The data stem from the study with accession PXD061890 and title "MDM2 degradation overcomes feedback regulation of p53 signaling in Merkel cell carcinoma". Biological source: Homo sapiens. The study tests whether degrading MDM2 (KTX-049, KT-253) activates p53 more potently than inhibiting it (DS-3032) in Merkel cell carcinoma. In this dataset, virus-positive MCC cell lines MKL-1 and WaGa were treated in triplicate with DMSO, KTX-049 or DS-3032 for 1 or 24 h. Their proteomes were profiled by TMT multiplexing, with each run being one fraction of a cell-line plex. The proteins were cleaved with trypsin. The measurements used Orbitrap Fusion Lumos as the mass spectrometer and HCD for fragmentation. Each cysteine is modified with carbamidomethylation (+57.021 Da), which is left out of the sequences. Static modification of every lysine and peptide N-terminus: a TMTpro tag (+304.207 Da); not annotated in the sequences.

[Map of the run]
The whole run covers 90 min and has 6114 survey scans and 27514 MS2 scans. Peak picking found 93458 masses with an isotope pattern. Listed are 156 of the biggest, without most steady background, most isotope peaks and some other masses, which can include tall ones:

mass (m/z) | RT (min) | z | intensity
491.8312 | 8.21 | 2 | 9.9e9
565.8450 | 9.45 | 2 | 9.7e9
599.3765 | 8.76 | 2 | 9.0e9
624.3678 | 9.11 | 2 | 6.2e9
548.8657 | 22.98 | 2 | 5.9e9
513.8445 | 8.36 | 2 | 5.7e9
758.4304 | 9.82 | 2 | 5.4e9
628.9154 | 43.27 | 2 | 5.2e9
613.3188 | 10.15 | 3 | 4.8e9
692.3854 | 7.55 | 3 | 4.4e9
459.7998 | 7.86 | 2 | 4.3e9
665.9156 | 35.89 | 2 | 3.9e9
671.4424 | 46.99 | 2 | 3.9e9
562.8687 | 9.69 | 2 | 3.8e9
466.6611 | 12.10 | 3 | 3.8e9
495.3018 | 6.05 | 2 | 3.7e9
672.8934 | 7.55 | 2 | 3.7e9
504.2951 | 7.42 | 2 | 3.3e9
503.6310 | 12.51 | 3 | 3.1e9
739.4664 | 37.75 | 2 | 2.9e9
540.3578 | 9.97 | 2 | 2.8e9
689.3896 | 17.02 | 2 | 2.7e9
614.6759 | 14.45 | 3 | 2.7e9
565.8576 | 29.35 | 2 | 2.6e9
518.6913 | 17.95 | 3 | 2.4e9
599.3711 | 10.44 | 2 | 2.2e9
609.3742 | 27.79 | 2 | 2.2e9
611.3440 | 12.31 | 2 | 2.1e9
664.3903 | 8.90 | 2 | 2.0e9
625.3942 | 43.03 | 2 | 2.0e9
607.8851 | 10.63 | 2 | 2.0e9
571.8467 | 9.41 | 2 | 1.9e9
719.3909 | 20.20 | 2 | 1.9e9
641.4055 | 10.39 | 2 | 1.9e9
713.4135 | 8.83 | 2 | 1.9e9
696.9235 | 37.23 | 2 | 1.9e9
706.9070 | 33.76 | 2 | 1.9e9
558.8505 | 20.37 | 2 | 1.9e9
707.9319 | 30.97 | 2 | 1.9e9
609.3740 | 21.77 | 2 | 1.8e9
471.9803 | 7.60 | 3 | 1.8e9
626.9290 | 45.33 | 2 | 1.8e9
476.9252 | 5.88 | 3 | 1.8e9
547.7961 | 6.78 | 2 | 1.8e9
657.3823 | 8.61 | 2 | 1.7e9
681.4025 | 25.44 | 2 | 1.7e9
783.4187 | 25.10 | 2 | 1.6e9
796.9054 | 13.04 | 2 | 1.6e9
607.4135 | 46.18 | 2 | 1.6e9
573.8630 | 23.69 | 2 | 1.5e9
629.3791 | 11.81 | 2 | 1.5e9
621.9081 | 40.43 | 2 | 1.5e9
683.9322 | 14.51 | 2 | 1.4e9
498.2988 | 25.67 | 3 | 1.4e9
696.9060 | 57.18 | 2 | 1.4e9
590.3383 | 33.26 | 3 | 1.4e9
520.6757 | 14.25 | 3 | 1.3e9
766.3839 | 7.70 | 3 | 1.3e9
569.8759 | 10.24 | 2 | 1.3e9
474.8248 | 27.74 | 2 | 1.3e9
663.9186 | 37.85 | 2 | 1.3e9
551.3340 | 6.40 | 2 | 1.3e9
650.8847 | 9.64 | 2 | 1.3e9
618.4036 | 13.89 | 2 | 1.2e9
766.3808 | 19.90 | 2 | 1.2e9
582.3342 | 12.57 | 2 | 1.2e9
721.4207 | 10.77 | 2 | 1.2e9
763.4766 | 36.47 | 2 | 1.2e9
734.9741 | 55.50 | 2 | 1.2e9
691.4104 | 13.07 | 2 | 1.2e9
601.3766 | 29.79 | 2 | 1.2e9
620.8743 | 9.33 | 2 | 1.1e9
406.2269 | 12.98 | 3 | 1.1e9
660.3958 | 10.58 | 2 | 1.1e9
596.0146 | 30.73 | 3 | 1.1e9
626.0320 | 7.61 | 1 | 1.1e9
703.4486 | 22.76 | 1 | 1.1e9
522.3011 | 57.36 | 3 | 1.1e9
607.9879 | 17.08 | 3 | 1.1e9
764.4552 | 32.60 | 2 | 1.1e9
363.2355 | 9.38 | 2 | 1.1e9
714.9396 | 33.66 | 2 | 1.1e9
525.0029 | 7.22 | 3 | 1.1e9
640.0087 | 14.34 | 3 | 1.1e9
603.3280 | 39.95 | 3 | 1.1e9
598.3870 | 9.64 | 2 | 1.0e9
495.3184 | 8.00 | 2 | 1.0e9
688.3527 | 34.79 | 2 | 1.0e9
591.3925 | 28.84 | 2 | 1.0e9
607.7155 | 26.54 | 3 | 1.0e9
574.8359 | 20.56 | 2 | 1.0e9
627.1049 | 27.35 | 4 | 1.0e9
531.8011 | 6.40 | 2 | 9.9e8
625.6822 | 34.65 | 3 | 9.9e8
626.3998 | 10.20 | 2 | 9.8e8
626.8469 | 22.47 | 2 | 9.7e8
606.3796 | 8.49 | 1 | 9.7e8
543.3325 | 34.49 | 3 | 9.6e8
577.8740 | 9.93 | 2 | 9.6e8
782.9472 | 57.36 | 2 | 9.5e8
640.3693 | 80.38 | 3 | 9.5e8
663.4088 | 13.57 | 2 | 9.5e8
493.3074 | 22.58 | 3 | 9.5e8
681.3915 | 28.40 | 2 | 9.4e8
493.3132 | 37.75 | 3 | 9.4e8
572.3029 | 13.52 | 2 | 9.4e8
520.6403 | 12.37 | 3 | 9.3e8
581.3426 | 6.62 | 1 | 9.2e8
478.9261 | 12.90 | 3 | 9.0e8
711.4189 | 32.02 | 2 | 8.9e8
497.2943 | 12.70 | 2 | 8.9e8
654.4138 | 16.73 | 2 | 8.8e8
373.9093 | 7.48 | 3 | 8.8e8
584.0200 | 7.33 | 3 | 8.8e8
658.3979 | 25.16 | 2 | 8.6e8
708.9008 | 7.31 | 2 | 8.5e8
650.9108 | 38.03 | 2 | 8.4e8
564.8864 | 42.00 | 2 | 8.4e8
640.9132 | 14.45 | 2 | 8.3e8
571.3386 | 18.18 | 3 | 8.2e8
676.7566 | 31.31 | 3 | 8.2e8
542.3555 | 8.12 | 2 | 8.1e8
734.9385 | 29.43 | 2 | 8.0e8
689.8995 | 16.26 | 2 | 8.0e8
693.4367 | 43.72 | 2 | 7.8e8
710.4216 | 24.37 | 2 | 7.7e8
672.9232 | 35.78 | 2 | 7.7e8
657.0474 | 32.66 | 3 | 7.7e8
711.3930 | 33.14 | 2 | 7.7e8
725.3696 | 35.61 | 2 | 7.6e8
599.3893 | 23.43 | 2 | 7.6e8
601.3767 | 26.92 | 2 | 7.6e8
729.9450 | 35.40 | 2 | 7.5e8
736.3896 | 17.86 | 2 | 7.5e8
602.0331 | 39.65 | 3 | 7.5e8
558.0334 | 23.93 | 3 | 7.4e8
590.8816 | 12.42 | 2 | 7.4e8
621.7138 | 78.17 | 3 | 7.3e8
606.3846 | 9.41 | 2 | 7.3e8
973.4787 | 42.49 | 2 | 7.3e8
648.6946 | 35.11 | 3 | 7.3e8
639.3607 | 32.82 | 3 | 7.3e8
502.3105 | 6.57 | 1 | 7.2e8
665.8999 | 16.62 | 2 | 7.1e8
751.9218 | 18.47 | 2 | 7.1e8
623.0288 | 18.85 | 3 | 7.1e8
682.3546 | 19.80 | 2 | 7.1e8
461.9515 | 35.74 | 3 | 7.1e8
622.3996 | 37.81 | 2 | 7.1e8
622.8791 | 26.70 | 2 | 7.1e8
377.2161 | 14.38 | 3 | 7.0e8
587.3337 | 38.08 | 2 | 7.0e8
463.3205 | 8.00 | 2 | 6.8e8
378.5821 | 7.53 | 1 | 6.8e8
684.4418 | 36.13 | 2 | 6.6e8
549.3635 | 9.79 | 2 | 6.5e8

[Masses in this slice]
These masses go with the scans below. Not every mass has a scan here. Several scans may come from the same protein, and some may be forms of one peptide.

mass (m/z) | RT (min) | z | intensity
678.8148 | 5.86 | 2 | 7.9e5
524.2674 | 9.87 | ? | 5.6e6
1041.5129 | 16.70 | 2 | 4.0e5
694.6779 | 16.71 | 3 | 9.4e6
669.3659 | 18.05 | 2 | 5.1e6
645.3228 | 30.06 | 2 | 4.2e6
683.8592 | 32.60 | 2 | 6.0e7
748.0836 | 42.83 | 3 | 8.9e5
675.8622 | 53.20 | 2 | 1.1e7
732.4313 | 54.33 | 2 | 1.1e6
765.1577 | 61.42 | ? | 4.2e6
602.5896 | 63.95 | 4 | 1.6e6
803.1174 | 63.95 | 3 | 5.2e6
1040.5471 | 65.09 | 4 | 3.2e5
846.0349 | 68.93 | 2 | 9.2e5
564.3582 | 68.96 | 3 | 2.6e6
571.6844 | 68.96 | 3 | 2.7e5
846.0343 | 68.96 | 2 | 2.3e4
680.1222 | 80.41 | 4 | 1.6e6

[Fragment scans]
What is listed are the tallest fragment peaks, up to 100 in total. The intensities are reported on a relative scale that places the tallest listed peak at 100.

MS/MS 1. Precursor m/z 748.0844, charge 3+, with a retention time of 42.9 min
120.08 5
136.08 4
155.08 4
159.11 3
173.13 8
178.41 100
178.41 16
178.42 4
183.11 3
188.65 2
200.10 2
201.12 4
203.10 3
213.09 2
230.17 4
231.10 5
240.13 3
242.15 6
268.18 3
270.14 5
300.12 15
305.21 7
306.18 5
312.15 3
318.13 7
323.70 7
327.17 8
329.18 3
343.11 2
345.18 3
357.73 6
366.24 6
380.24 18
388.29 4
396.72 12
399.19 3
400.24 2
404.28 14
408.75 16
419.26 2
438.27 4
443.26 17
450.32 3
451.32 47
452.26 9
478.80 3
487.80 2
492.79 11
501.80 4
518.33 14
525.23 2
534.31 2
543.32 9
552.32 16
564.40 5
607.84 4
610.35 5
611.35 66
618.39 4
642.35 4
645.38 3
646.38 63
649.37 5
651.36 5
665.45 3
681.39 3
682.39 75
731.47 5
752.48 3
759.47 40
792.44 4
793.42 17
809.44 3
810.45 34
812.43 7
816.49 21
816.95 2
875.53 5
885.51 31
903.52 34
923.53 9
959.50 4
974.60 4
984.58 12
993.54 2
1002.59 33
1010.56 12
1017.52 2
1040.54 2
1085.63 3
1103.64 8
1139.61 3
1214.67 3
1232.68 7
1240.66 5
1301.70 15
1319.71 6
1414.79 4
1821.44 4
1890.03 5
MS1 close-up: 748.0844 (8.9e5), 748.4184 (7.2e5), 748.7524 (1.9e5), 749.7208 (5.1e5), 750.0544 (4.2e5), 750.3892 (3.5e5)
Best candidate: VNQIGSVTESLQACK (0.70); alternatively VNQIGSVTESIQACK (0.30)
From: Alpha-enolase (ENO1, P06733) (or a close relative)
Identified fragments (best match): 173.13 (int VT-CO), 183.11 (int VT-H2O), 200.10 (int QA), 201.12 (int VT), 203.10 (int TE-CO), 213.09 (int TE-H2O), 231.10 (int TE), 242.15 (int QI), 300.12 (int TES-H2O), 305.21 (whole tag), 306.18 (y2++), 318.13 (int TES), 329.18 (int SLQ), 345.18 (int GSVT), 404.28 (b1), 451.32 (y1), 518.33 (b2), 611.35 (y2), 618.39 (a3), 646.38 (b3), 682.39 (y3), 731.47 (a4), 759.47 (b4), 792.44 (y4-H2O), 793.42 (y4-NH3), 810.45 (y4), 816.49 (b5), 875.53 (a6), 885.51 (b6-H2O), 903.52 (b6), 923.53 (y5), 974.60 (a7), 984.58 (b7-H2O), 993.54 (y6-NH3), 1002.59 (b7), 1010.56 (y6), 1085.63 (b8-H2O), 1103.64 (b8), 1139.61 (y7), 1214.67 (b9-H2O), 1232.68 (b9), 1240.66 (y8), 1301.70 (b10-H2O), 1319.71 (b10), 1414.79 (b11-H2O)

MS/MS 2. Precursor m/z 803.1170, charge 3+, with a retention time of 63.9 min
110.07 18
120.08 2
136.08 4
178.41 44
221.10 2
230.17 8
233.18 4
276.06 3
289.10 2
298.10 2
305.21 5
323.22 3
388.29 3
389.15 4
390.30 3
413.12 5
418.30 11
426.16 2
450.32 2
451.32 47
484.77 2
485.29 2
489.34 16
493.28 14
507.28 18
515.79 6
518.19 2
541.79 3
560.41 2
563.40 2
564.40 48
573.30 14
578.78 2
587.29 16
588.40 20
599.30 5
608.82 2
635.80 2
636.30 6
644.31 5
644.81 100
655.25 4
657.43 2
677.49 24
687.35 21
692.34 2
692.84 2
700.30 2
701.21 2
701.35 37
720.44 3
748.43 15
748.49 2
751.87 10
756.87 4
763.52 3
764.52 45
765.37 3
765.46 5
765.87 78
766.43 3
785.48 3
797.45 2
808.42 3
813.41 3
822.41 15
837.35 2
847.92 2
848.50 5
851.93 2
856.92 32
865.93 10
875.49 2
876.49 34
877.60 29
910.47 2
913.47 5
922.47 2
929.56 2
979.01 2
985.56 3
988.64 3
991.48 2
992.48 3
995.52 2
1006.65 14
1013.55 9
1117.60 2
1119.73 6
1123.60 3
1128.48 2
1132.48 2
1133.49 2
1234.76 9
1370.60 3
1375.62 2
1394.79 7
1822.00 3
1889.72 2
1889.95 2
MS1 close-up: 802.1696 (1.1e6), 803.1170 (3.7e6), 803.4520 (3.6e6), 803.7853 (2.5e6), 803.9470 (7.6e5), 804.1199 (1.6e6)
Best candidate: LAVCQHCDLELSILK (0.99)
From: TRAF-type zinc finger domain-containing protein 1 (TRAFD1, O14545)
Identified fragments: 110.07 (imm H), 276.06 (int CD), 289.10 (int CQ), 298.10 (int HC), 305.21 (whole tag), 389.15 (int CDL), 390.30 (a1), 413.12 (int HCD), 418.30 (b1), 426.16 (int CQH), 451.32 (y1), 489.34 (b2), 507.28 (b6++), 518.19 (int CDLE), 560.41 (a3), 564.40 (y2), 578.78 (b7-NH3++), 587.29 (b7++), 588.40 (b3), 635.80 (b8-H2O++), 636.30 (b8-NH3++), 644.81 (b8++), 677.49 (y3), 692.34 (b9-H2O++), 692.84 (b9-NH3++), 701.35 (b9++), 720.44 (a4), 748.43 (b4), 756.87 (b10-H2O++), 764.52 (y4), 765.87 (b10++), 766.43 (y10++), 797.45 (parent-NH3+++), 813.41 (b11-H2O++), 822.41 (b11++), 848.50 (a5), 856.92 (b12-H2O++), 865.93 (b12++), 876.49 (b5), 877.60 (y5), 910.47 (y12++), 913.47 (b13-H2O++), 922.47 (b13++), 979.01 (b14++), 985.56 (a6), 988.64 (y6-H2O), 995.52 (y14++), 1006.65 (y6), 1013.55 (b6), 1119.73 (y7), 1234.76 (y8), 1394.79 (y9)

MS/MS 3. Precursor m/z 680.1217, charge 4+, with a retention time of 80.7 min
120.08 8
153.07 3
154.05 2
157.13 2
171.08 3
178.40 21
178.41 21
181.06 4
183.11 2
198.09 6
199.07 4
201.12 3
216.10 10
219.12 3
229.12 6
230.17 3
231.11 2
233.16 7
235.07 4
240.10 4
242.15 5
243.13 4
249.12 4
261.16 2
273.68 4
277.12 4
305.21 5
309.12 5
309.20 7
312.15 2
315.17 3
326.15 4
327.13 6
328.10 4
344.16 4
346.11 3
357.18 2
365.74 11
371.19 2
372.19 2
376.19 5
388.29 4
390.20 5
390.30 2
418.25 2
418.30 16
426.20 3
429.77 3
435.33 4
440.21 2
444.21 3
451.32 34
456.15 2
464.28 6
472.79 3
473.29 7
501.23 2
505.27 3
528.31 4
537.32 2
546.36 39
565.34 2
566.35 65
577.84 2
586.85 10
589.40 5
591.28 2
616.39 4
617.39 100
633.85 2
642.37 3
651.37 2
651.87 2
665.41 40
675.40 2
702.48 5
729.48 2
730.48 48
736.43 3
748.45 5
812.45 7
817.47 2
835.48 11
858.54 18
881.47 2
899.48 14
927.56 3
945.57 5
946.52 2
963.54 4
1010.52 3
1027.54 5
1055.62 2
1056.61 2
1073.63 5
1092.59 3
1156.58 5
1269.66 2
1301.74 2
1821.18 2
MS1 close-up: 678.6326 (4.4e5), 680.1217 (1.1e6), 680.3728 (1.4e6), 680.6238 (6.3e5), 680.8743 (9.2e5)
Best candidate: LQALQSQVEFLEQSM[Oxidation]VDK (0.99)
From: Unconventional myosin-XVIIIa (MYO18A, Q92614)
Identified fragments: 120.08 (imm F), 198.09 (int QS-H2O), 201.12 (int VE-CO), 216.10 (int QS), 229.12 (int VE), 233.16 (int FL-CO), 235.07 (int SM[Oxidation]), 242.15 (int LQ), 243.13 (int LE), 249.12 (int EF-CO), 261.16 (int FL), 277.12 (int EF), 305.21 (whole tag), 315.17 (int SQV), 326.15 (int QSQ-H2O), 344.16 (int QSQ), 357.18 (int QVE), 371.19 (int LEQ), 372.19 (int EFL-H2O), 376.19 (int VEF), 390.20 (int EFL), 390.30 (a1), 418.30 (b1), 444.21 (int SQVE), 451.32 (y1), 505.27 (y6-H2O++), 546.36 (b2), 566.35 (y2), 589.40 (a3), 617.39 (b3), 665.41 (y3), 702.48 (a4), 730.48 (b4), 748.45 (y4-CH4SO), 812.45 (y4), 835.48 (y5-CH4SO), 858.54 (b5), 881.47 (y5-H2O), 899.48 (y5), 927.56 (b6-H2O), 945.57 (b6), 963.54 (y6-CH4SO), 1010.52 (y6-NH3), 1027.54 (y6), 1055.62 (b7-H2O), 1056.61 (b7-NH3), 1073.63 (b7), 1092.59 (y7-CH4SO), 1156.58 (y7), 1269.66 (y8), 1301.74 (b9)

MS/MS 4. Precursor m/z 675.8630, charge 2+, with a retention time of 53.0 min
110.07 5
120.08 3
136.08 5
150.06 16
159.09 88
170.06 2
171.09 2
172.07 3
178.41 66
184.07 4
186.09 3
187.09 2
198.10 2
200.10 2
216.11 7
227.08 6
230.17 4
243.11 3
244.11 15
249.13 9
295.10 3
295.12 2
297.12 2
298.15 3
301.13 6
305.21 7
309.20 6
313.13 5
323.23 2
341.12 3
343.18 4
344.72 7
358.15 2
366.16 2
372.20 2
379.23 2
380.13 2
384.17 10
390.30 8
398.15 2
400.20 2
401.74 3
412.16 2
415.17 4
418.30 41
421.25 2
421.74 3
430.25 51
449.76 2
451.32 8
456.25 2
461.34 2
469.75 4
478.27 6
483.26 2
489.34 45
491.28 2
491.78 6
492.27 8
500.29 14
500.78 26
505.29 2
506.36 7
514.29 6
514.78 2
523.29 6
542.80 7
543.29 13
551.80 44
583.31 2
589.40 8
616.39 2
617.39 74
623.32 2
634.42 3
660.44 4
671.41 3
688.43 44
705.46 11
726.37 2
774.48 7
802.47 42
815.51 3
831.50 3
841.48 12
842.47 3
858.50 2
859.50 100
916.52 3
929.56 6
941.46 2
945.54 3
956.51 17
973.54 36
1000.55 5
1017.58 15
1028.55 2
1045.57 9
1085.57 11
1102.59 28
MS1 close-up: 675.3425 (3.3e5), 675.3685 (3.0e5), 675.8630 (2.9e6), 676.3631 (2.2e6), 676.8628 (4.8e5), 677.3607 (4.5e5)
Best candidate: LAQANGWGVM (0.99)
From: Alpha-enolase (ENO1, P06733)
Identified fragments: 150.06 (y1), 159.09 (imm W), 172.07 (int NG), 186.09 (int AN), 200.10 (int AQ), 216.11 (int GW-CO), 243.11 (int ANG), 244.11 (int GW), 249.13 (y2), 301.13 (int GWG), 305.21 (whole tag), 343.18 (int WGV), 358.15 (int NGW), 390.30 (a1), 400.20 (int GWGV), 415.17 (int NGWG), 418.30 (b1), 461.34 (a2), 489.34 (b2), 589.40 (a3), 617.39 (b3), 660.44 (a4), 671.41 (b4-NH3), 688.43 (b4), 774.48 (a5), 802.47 (b5), 831.50 (a6), 841.48 (b6-H2O), 842.47 (b6-NH3), 859.50 (b6), 1017.58 (a7), 1028.55 (b7-NH3), 1045.57 (b7), 1085.57 (b8-NH3), 1102.59 (b8)

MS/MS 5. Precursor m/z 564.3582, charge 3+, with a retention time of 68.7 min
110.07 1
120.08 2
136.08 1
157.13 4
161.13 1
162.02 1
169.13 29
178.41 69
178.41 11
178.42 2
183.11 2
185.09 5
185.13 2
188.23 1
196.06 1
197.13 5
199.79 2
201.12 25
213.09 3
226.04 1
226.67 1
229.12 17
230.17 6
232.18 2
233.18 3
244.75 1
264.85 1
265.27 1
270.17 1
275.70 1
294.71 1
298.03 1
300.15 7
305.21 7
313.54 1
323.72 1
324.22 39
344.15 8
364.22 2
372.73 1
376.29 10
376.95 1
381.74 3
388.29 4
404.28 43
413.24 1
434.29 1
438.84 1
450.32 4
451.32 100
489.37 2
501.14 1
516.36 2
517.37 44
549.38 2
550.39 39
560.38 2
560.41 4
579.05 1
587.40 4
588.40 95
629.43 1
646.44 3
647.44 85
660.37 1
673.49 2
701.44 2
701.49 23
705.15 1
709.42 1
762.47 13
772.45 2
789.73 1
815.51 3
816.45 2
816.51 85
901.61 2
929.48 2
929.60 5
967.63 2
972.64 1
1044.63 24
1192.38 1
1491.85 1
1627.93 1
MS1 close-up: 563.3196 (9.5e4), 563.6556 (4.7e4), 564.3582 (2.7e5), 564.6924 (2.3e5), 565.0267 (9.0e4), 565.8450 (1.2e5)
Best candidate: VIAIDIDPVK (0.99)
From: Trimethylguanosine synthase (TGS1, Q96RS0)
Identified fragments: 157.13 (int IA-CO), 169.13 (int PV-CO), 185.09 (int DP-CO), 185.13 (int IA), 197.13 (int PV), 201.12 (int ID-CO), 213.09 (int DP), 229.12 (int ID), 275.70 (y2++), 300.15 (int AID), 305.21 (whole tag), 324.22 (y3++), 344.15 (int DID), 372.73 (y4-H2O++), 376.29 (a1), 381.74 (y4++), 404.28 (b1), 413.24 (int IAID), 434.29 (y1-NH3), 451.32 (y1), 489.37 (a2), 517.37 (b2), 550.39 (y2), 560.41 (a3), 588.40 (b3), 629.43 (y3-H2O), 647.44 (y3), 673.49 (a4), 701.49 (b4), 762.47 (y4), 816.51 (b5), 901.61 (a6), 929.60 (b6), 1044.63 (b7)

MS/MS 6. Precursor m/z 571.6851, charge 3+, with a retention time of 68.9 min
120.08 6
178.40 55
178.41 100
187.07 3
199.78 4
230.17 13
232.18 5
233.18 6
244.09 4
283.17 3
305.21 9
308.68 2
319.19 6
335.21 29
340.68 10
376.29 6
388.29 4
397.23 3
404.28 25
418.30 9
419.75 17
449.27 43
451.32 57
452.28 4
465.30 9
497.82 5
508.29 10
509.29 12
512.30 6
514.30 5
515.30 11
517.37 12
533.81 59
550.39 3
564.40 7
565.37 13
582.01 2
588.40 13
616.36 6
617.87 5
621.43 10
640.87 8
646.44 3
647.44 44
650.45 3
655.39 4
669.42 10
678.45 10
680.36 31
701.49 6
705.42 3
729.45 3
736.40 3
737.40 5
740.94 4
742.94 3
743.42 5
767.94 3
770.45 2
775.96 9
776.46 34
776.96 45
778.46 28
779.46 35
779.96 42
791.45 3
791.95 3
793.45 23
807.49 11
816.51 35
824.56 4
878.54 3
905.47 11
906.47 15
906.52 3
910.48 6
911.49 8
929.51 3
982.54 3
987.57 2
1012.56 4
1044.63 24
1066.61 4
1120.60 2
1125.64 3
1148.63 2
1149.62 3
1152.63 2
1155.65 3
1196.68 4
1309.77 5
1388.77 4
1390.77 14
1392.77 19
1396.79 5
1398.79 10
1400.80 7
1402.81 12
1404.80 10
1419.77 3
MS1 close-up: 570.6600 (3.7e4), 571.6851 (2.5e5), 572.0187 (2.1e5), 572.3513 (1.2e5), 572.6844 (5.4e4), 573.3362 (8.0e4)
Relative to scan 5, this peptide measures about 21.98 Da heavier. Shared peaks include scan 5's b1, b2, b3, b4, b5, y1, y2 and y3. Moved by the same mass: scan 5's b7 to 1066.61.
Best candidate: VIAIDIDPVK + a sodium ion in place of a proton (+21.982 Da) (site open) (0.90)
From: Trimethylguanosine synthase (TGS1, Q96RS0)
Identified fragments: 305.21 (whole tag), 376.29 (a1), 404.28 (b1), 449.27 (y5++), 451.32 (y1), 517.37 (b2), 550.39 (y2), 588.40 (b3), 647.44 (y3), 655.39 (y9++), 701.49 (b4), 816.51 (b5), 1012.56 (y6), 1066.61 (b7), 1125.64 (y7), 1196.68 (y8), 1309.77 (y9)

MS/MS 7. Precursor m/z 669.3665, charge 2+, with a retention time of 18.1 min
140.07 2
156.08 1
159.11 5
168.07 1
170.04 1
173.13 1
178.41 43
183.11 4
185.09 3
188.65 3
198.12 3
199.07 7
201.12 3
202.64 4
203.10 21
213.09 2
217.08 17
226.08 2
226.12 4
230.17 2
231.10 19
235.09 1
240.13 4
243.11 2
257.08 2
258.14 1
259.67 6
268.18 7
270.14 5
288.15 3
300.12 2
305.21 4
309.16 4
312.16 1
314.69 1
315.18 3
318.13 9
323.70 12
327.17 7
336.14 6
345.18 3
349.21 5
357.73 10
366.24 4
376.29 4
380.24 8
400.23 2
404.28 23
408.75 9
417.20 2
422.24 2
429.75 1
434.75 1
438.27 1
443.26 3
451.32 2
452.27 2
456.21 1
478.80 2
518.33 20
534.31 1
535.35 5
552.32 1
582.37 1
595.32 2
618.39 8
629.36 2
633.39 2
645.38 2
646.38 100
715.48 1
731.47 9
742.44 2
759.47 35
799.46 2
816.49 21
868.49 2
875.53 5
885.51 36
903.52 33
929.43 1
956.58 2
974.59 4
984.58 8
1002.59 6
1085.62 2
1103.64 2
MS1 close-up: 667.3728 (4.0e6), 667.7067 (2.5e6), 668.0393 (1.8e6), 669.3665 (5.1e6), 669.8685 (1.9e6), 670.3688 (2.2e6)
Best candidate: VNQIGSVTES (0.99)
From: Alpha-enolase (ENO1, P06733) (or a close relative)
Identified fragments: 173.13 (int VT-CO), 183.11 (int VT-H2O), 201.12 (int VT), 203.10 (int TE-CO), 213.09 (int TE-H2O), 217.08 (y2-H2O), 231.10 (int TE), 235.09 (y2), 240.13 (int IGS-H2O), 243.11 (int NQ), 258.14 (int IGS), 270.14 (int SVT-H2O), 288.15 (int SVT), 305.21 (whole tag), 318.13 (y3-H2O), 336.14 (y3), 345.18 (int GSVT), 376.29 (a1), 404.28 (b1), 417.20 (y4-H2O), 518.33 (b2), 618.39 (a3), 629.36 (b3-NH3), 646.38 (b3), 731.47 (a4), 742.44 (b4-NH3), 759.47 (b4), 799.46 (b5-NH3), 816.49 (b5), 875.53 (a6), 885.51 (b6-H2O), 903.52 (b6), 974.59 (a7), 984.58 (b7-H2O), 1002.59 (b7), 1085.62 (b8-H2O), 1103.64 (b8)

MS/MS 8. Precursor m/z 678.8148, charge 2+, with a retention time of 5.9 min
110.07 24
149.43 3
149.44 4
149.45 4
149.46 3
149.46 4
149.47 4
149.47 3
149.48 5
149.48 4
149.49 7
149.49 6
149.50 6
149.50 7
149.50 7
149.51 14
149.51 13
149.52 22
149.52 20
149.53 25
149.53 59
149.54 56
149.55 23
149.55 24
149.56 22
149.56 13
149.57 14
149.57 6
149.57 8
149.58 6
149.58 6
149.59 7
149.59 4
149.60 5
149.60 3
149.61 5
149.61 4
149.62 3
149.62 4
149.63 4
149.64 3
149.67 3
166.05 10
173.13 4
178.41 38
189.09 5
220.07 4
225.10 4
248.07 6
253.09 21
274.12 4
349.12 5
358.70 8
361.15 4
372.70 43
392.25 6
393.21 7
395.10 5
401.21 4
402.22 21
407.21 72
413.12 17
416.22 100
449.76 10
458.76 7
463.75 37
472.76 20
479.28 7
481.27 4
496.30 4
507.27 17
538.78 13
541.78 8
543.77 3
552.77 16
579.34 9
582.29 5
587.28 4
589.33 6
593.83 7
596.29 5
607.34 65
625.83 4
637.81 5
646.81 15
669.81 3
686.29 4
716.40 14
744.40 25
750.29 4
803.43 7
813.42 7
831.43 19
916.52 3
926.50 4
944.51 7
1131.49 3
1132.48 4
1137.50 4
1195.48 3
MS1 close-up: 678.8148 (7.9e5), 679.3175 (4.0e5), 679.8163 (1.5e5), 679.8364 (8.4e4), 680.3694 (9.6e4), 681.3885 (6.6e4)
Best candidate: SSQHSLCSM[Oxidation] (0.99)
From: Unconventional myosin-XVIIIa (MYO18A, Q92614)
Identified fragments: 110.07 (imm H), 166.05 (y1), 189.09 (y2-CH4SO), 220.07 (int CS-CO), 225.10 (int HS), 248.07 (int CS), 253.09 (y2), 274.12 (int LC), 349.12 (y3-CH4SO), 361.15 (int SLC), 372.70 (b4++), 392.25 (b1), 395.10 (y3-H2O), 407.21 (b5-H2O++), 413.12 (y3), 416.22 (b5++), 463.75 (b6-H2O++), 472.76 (b6++), 479.28 (b2), 543.77 (b7-H2O++), 552.77 (b7++), 579.34 (a3), 587.28 (b8-H2O++), 589.33 (b3-H2O), 596.29 (b8++), 607.34 (b3), 646.81 (parent-CH4SO++), 669.81 (parent-H2O++), 686.29 (y6-CH4SO), 716.40 (a4), 744.40 (b4), 750.29 (y6), 803.43 (a5), 813.42 (b5-H2O), 831.43 (b5), 916.52 (a6), 926.50 (b6-H2O), 944.51 (b6)

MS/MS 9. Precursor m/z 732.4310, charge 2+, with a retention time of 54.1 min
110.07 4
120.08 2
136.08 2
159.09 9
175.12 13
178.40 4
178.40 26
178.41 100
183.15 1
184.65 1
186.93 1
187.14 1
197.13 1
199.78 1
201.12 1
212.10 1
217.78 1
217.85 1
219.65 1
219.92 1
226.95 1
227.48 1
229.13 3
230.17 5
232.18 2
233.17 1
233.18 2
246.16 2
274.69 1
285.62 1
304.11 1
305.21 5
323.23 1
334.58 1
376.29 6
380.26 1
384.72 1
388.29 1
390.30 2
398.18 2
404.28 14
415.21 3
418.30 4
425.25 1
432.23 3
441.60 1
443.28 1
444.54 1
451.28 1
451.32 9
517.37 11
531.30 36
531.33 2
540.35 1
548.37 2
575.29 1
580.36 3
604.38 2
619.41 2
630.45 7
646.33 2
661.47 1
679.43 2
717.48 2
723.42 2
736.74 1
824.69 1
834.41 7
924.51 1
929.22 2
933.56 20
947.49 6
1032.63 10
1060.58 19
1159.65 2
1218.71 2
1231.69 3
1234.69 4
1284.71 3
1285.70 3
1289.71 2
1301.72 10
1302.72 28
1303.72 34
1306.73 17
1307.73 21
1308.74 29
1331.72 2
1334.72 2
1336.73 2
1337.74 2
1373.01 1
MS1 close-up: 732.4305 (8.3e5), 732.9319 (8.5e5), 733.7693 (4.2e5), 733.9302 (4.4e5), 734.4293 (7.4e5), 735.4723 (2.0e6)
Best candidate: VLISTDVWAR (0.99)
From: Eukaryotic initiation factor 4A-III (EIF4A3, P38919)
Identified fragments: 159.09 (imm W), 175.12 (y1), 229.13 (y2-NH3), 246.16 (y2), 304.11 (int STD), 305.21 (whole tag), 376.29 (a1), 404.28 (b1), 415.21 (y3-NH3), 432.23 (y3), 517.37 (b2), 531.30 (y4), 630.45 (b3), 646.33 (y5), 717.48 (b4), 723.42 (parent-H2O++), 834.41 (y7), 933.56 (b6), 947.49 (y8), 1032.63 (b7), 1060.58 (y9), 1218.71 (b8)

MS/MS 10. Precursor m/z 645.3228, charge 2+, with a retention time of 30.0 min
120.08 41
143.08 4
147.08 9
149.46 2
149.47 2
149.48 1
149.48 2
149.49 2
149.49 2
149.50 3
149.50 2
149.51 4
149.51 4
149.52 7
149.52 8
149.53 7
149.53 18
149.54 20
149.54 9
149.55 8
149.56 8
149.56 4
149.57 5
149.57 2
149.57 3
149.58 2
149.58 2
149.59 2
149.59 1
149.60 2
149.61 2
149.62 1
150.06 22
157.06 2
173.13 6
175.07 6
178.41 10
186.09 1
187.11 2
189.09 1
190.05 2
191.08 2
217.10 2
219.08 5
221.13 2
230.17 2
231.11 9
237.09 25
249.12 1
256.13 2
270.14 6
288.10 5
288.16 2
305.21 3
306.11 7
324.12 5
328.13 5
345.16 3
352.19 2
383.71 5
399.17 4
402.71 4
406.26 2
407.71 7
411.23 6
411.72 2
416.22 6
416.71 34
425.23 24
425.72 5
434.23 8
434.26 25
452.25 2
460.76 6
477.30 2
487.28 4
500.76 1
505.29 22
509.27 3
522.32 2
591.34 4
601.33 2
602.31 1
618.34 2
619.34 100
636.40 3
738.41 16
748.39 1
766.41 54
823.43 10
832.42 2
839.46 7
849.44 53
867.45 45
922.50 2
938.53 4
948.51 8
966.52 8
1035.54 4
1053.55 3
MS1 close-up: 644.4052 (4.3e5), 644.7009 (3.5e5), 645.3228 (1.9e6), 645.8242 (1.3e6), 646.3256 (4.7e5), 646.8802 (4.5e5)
Best candidate: EANFTVSSM (0.99)
From: Eukaryotic initiation factor 4A-III (EIF4A3, P38919)
Identified fragments: 120.08 (imm F), 147.08 (int SS-CO), 150.06 (y1), 157.06 (int SS-H2O), 175.07 (int SS), 186.09 (int AN), 187.11 (int VS), 219.08 (y2-H2O), 221.13 (int FT-CO), 231.11 (int FT-H2O), 237.09 (y2), 249.12 (int FT), 270.14 (int TVS-H2O), 288.16 (int TVS), 305.21 (whole tag), 306.11 (y3-H2O), 324.12 (y3), 406.26 (a1), 434.26 (b1), 477.30 (a2), 487.28 (b2-H2O), 505.29 (b2), 591.34 (a3), 601.33 (b3-H2O), 602.31 (b3-NH3), 619.34 (b3), 738.41 (a4), 748.39 (b4-H2O), 766.41 (b4), 839.46 (a5), 849.44 (b5-H2O), 867.45 (b5), 938.53 (a6), 948.51 (b6-H2O), 966.52 (b6), 1035.54 (b7-H2O), 1053.55 (b7)

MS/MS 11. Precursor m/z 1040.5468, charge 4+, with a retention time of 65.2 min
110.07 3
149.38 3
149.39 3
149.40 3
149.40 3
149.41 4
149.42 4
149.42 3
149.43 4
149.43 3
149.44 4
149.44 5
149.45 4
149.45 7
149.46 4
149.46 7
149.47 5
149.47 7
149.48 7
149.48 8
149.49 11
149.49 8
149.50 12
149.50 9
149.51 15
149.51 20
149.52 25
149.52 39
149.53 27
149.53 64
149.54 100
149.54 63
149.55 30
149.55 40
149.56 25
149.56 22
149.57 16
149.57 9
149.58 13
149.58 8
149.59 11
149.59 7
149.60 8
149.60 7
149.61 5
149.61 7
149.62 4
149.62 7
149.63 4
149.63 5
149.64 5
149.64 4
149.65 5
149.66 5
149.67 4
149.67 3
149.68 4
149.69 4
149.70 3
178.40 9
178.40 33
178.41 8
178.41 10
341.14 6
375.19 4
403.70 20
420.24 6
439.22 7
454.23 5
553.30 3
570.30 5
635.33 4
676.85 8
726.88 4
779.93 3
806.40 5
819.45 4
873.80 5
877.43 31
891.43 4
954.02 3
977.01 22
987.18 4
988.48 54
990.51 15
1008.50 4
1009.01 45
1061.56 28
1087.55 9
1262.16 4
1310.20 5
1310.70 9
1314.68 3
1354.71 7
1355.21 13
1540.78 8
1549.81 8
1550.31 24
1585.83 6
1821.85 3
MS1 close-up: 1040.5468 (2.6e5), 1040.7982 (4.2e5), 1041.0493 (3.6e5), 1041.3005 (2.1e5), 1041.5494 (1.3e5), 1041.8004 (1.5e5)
Best candidate: DSQNGAIAPGHVSVIRPPQNLYPENIVPSFSPGPSGR (0.90)
From: TRAF-type zinc finger domain-containing protein 1 (TRAFD1, O14545)
Identified fragments: 110.07 (imm H), 420.24 (b1), 570.30 (y6), 635.33 (b3), 676.85 (b11++), 806.40 (b5), 873.80 (b22+++), 877.43 (b6), 891.43 (y9), 954.02 (b16++), 987.18 (b25+++), 988.48 (y10), 990.51 (b7), 1061.56 (b8), 1087.55 (y11), 1310.20 (b22++), 1310.70 (b22++ isotope), 1314.68 (y13), 1354.71 (y25++), 1355.21 (y25++ isotope), 1540.78 (y15), 1549.81 (y29++), 1550.31 (y29++ isotope)

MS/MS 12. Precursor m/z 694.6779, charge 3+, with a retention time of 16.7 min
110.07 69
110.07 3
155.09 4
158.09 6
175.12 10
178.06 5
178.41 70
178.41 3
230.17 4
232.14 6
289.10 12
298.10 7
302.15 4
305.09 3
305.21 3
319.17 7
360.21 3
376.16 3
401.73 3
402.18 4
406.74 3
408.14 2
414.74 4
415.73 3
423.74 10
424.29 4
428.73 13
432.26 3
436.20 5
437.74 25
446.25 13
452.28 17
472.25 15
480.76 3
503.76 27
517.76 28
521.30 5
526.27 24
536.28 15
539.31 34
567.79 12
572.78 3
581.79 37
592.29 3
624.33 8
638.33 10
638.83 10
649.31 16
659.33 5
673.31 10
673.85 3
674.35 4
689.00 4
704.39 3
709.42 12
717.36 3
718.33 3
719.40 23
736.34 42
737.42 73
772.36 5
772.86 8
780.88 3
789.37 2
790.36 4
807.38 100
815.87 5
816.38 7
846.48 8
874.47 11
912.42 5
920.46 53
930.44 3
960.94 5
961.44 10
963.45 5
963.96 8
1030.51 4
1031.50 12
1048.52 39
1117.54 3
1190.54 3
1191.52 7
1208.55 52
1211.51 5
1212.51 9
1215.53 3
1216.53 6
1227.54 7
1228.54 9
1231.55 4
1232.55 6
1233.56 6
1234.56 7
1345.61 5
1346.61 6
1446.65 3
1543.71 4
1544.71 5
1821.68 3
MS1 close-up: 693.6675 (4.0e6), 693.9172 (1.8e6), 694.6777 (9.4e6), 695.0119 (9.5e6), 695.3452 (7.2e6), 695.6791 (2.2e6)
Best candidate: FSPTHCQIASGCLSGR (0.99)
From: DDB1- and CUL4-associated factor 10 (DCAF10, Q5QP82)
Identified fragments: 110.07 (imm H), 158.09 (y1-NH3), 175.12 (y1), 232.14 (y2), 289.10 (int CQ), 298.10 (int HC), 302.15 (y3-NH3), 305.09 (int SGC), 305.21 (whole tag), 319.17 (y3), 402.18 (int CQI), 424.29 (a1), 428.73 (b5-H2O++), 432.26 (y4), 437.74 (b5++), 452.28 (b1), 517.76 (b6++), 521.30 (b2-H2O), 539.31 (b2), 572.78 (b7-H2O++), 581.79 (b7++), 592.29 (y5), 638.33 (b8++), 638.83 (b8++ isotope), 649.31 (y6), 673.31 (y12++), 673.85 (b9++), 674.35 (b9++ isotope), 689.00 (parent-NH3+++), 709.42 (a4), 717.36 (b10++), 718.33 (y7-H2O), 719.40 (b4-H2O), 736.34 (y7), 737.42 (b4), 772.36 (y14++), 772.86 (y14++ isotope), 789.37 (y8-H2O), 790.36 (y8-NH3), 807.38 (y8), 815.87 (y15++), 816.38 (y15++ isotope), 846.48 (a5), 874.47 (b5), 920.46 (y9), 1030.51 (y10-H2O), 1031.50 (y10-NH3), 1048.52 (y10), 1190.54 (y11-H2O), 1191.52 (y11-NH3), 1208.55 (y11), 1345.61 (y12), 1346.61 (y12 isotope), 1446.65 (y13), 1543.71 (y14), 1544.71 (y14 isotope)

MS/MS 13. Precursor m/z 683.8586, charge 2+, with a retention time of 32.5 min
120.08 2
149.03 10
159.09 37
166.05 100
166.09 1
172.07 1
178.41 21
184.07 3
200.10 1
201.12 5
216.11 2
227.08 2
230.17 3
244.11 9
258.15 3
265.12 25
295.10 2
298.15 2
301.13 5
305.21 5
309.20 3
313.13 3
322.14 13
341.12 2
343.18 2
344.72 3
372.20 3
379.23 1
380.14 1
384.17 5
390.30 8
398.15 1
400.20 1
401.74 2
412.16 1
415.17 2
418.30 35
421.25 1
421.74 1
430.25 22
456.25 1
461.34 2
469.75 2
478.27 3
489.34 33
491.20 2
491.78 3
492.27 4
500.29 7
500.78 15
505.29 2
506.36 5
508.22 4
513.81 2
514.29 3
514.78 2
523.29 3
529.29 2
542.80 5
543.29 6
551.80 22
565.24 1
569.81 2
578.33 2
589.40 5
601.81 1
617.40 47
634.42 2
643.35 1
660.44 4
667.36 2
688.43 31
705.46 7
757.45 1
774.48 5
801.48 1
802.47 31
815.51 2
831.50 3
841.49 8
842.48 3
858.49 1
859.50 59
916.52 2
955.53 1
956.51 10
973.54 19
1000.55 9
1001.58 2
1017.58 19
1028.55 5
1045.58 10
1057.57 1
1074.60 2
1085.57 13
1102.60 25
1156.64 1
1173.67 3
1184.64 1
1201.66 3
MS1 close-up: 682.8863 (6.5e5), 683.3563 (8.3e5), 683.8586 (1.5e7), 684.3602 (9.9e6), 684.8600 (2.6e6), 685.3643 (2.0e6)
Compared with scan 4, this peptide measures about 15.99 Da heavier. Recurring here: scan 4's b1, b2, b3, b4, b5, b6, b7 and b8. Moved by the same mass: that scan's y1 to 166.05, y2 to 265.12.
Best candidate: LAQANGWGVM[Oxidation] (0.99)
From: Alpha-enolase (ENO1, P06733)
Identified fragments: 159.09 (imm W), 166.05 (y1), 172.07 (int NG), 200.10 (int AQ), 201.12 (y2-CH4SO), 216.11 (int GW-CO), 244.11 (int GW), 258.15 (y3-CH4SO), 265.12 (y2), 301.13 (int GWG), 305.21 (whole tag), 322.14 (y3), 343.18 (int WGV), 390.30 (a1), 400.20 (int GWGV), 415.17 (int NGWG), 418.30 (b1), 461.34 (a2), 489.34 (b2), 508.22 (y4), 565.24 (y5), 589.40 (a3), 617.40 (b3), 660.44 (a4), 688.43 (b4), 774.48 (a5), 802.47 (b5), 831.50 (a6), 841.49 (b6-H2O), 842.48 (b6-NH3), 859.50 (b6), 1017.58 (a7), 1028.55 (b7-NH3), 1045.58 (b7), 1074.60 (a8), 1085.57 (b8-NH3), 1102.60 (b8), 1173.67 (a9), 1184.64 (b9-NH3), 1201.66 (b9)

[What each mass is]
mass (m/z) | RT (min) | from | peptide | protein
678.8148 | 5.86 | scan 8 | SSQHSLCSM[Oxidation] | MYO18A
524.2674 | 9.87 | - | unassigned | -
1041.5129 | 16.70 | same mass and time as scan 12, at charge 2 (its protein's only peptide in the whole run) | FSPTHCQIASGCLSGR | DCAF10 (rests on one peptide)
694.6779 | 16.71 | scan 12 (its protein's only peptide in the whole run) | FSPTHCQIASGCLSGR | DCAF10 (rests on one peptide)
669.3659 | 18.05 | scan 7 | VNQIGSVTES | ENO1 (or a close relative)
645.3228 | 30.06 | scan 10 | EANFTVSSM | EIF4A3
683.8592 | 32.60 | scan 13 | LAQANGWGVM[Oxidation] | ENO1
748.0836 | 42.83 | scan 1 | VNQIGSVTESLQACK (I or L uncertain) | ENO1 (or a close relative)
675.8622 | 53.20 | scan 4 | LAQANGWGVM | ENO1
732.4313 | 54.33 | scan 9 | VLISTDVWAR | EIF4A3
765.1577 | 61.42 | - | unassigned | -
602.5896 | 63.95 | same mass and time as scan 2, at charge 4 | LAVCQHCDLELSILK | TRAFD1
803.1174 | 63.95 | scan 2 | LAVCQHCDLELSILK | TRAFD1
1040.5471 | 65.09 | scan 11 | DSQNGAIAPGHVSVIRPPQNLYPENIVPSFSPGPSGR | TRAFD1
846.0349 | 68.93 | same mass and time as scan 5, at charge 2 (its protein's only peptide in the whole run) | VIAIDIDPVK | TGS1 (rests on one peptide)
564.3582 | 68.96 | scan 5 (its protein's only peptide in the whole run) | VIAIDIDPVK | TGS1 (rests on one peptide)
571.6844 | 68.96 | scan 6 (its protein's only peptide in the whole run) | VIAIDIDPVK with a sodium ion in place of a proton (+21.982 Da); the site is not settled | TGS1 (rests on one peptide)
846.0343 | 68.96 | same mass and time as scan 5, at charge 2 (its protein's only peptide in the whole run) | VIAIDIDPVK | TGS1 (rests on one peptide)
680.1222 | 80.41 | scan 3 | LQALQSQVEFLEQSM[Oxidation]VDK | MYO18A

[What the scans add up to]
- Scans 1, 4, 7 and 13: 3 peptides of Alpha-enolase (ENO1, P06733). These scans cover residues 344-368 of its 434 residues. 2 of the peptides could also come from a close relative.
- Scans 2 and 11: 2 peptides of TRAF-type zinc finger domain-containing protein 1 (TRAFD1, O14545). These scans cover residues 87-101 and 500-536 of its 582 residues.
- Scans 3 and 8: 2 peptides of Unconventional myosin-XVIIIa (MYO18A, Q92614). These scans cover residues 777-785 and 1797-1814 of its 2054 residues.
- Scans 9 and 10: 2 peptides of Eukaryotic initiation factor 4A-III (EIF4A3, P38919). These scans cover residues 299-307 and 330-339 of its 411 residues.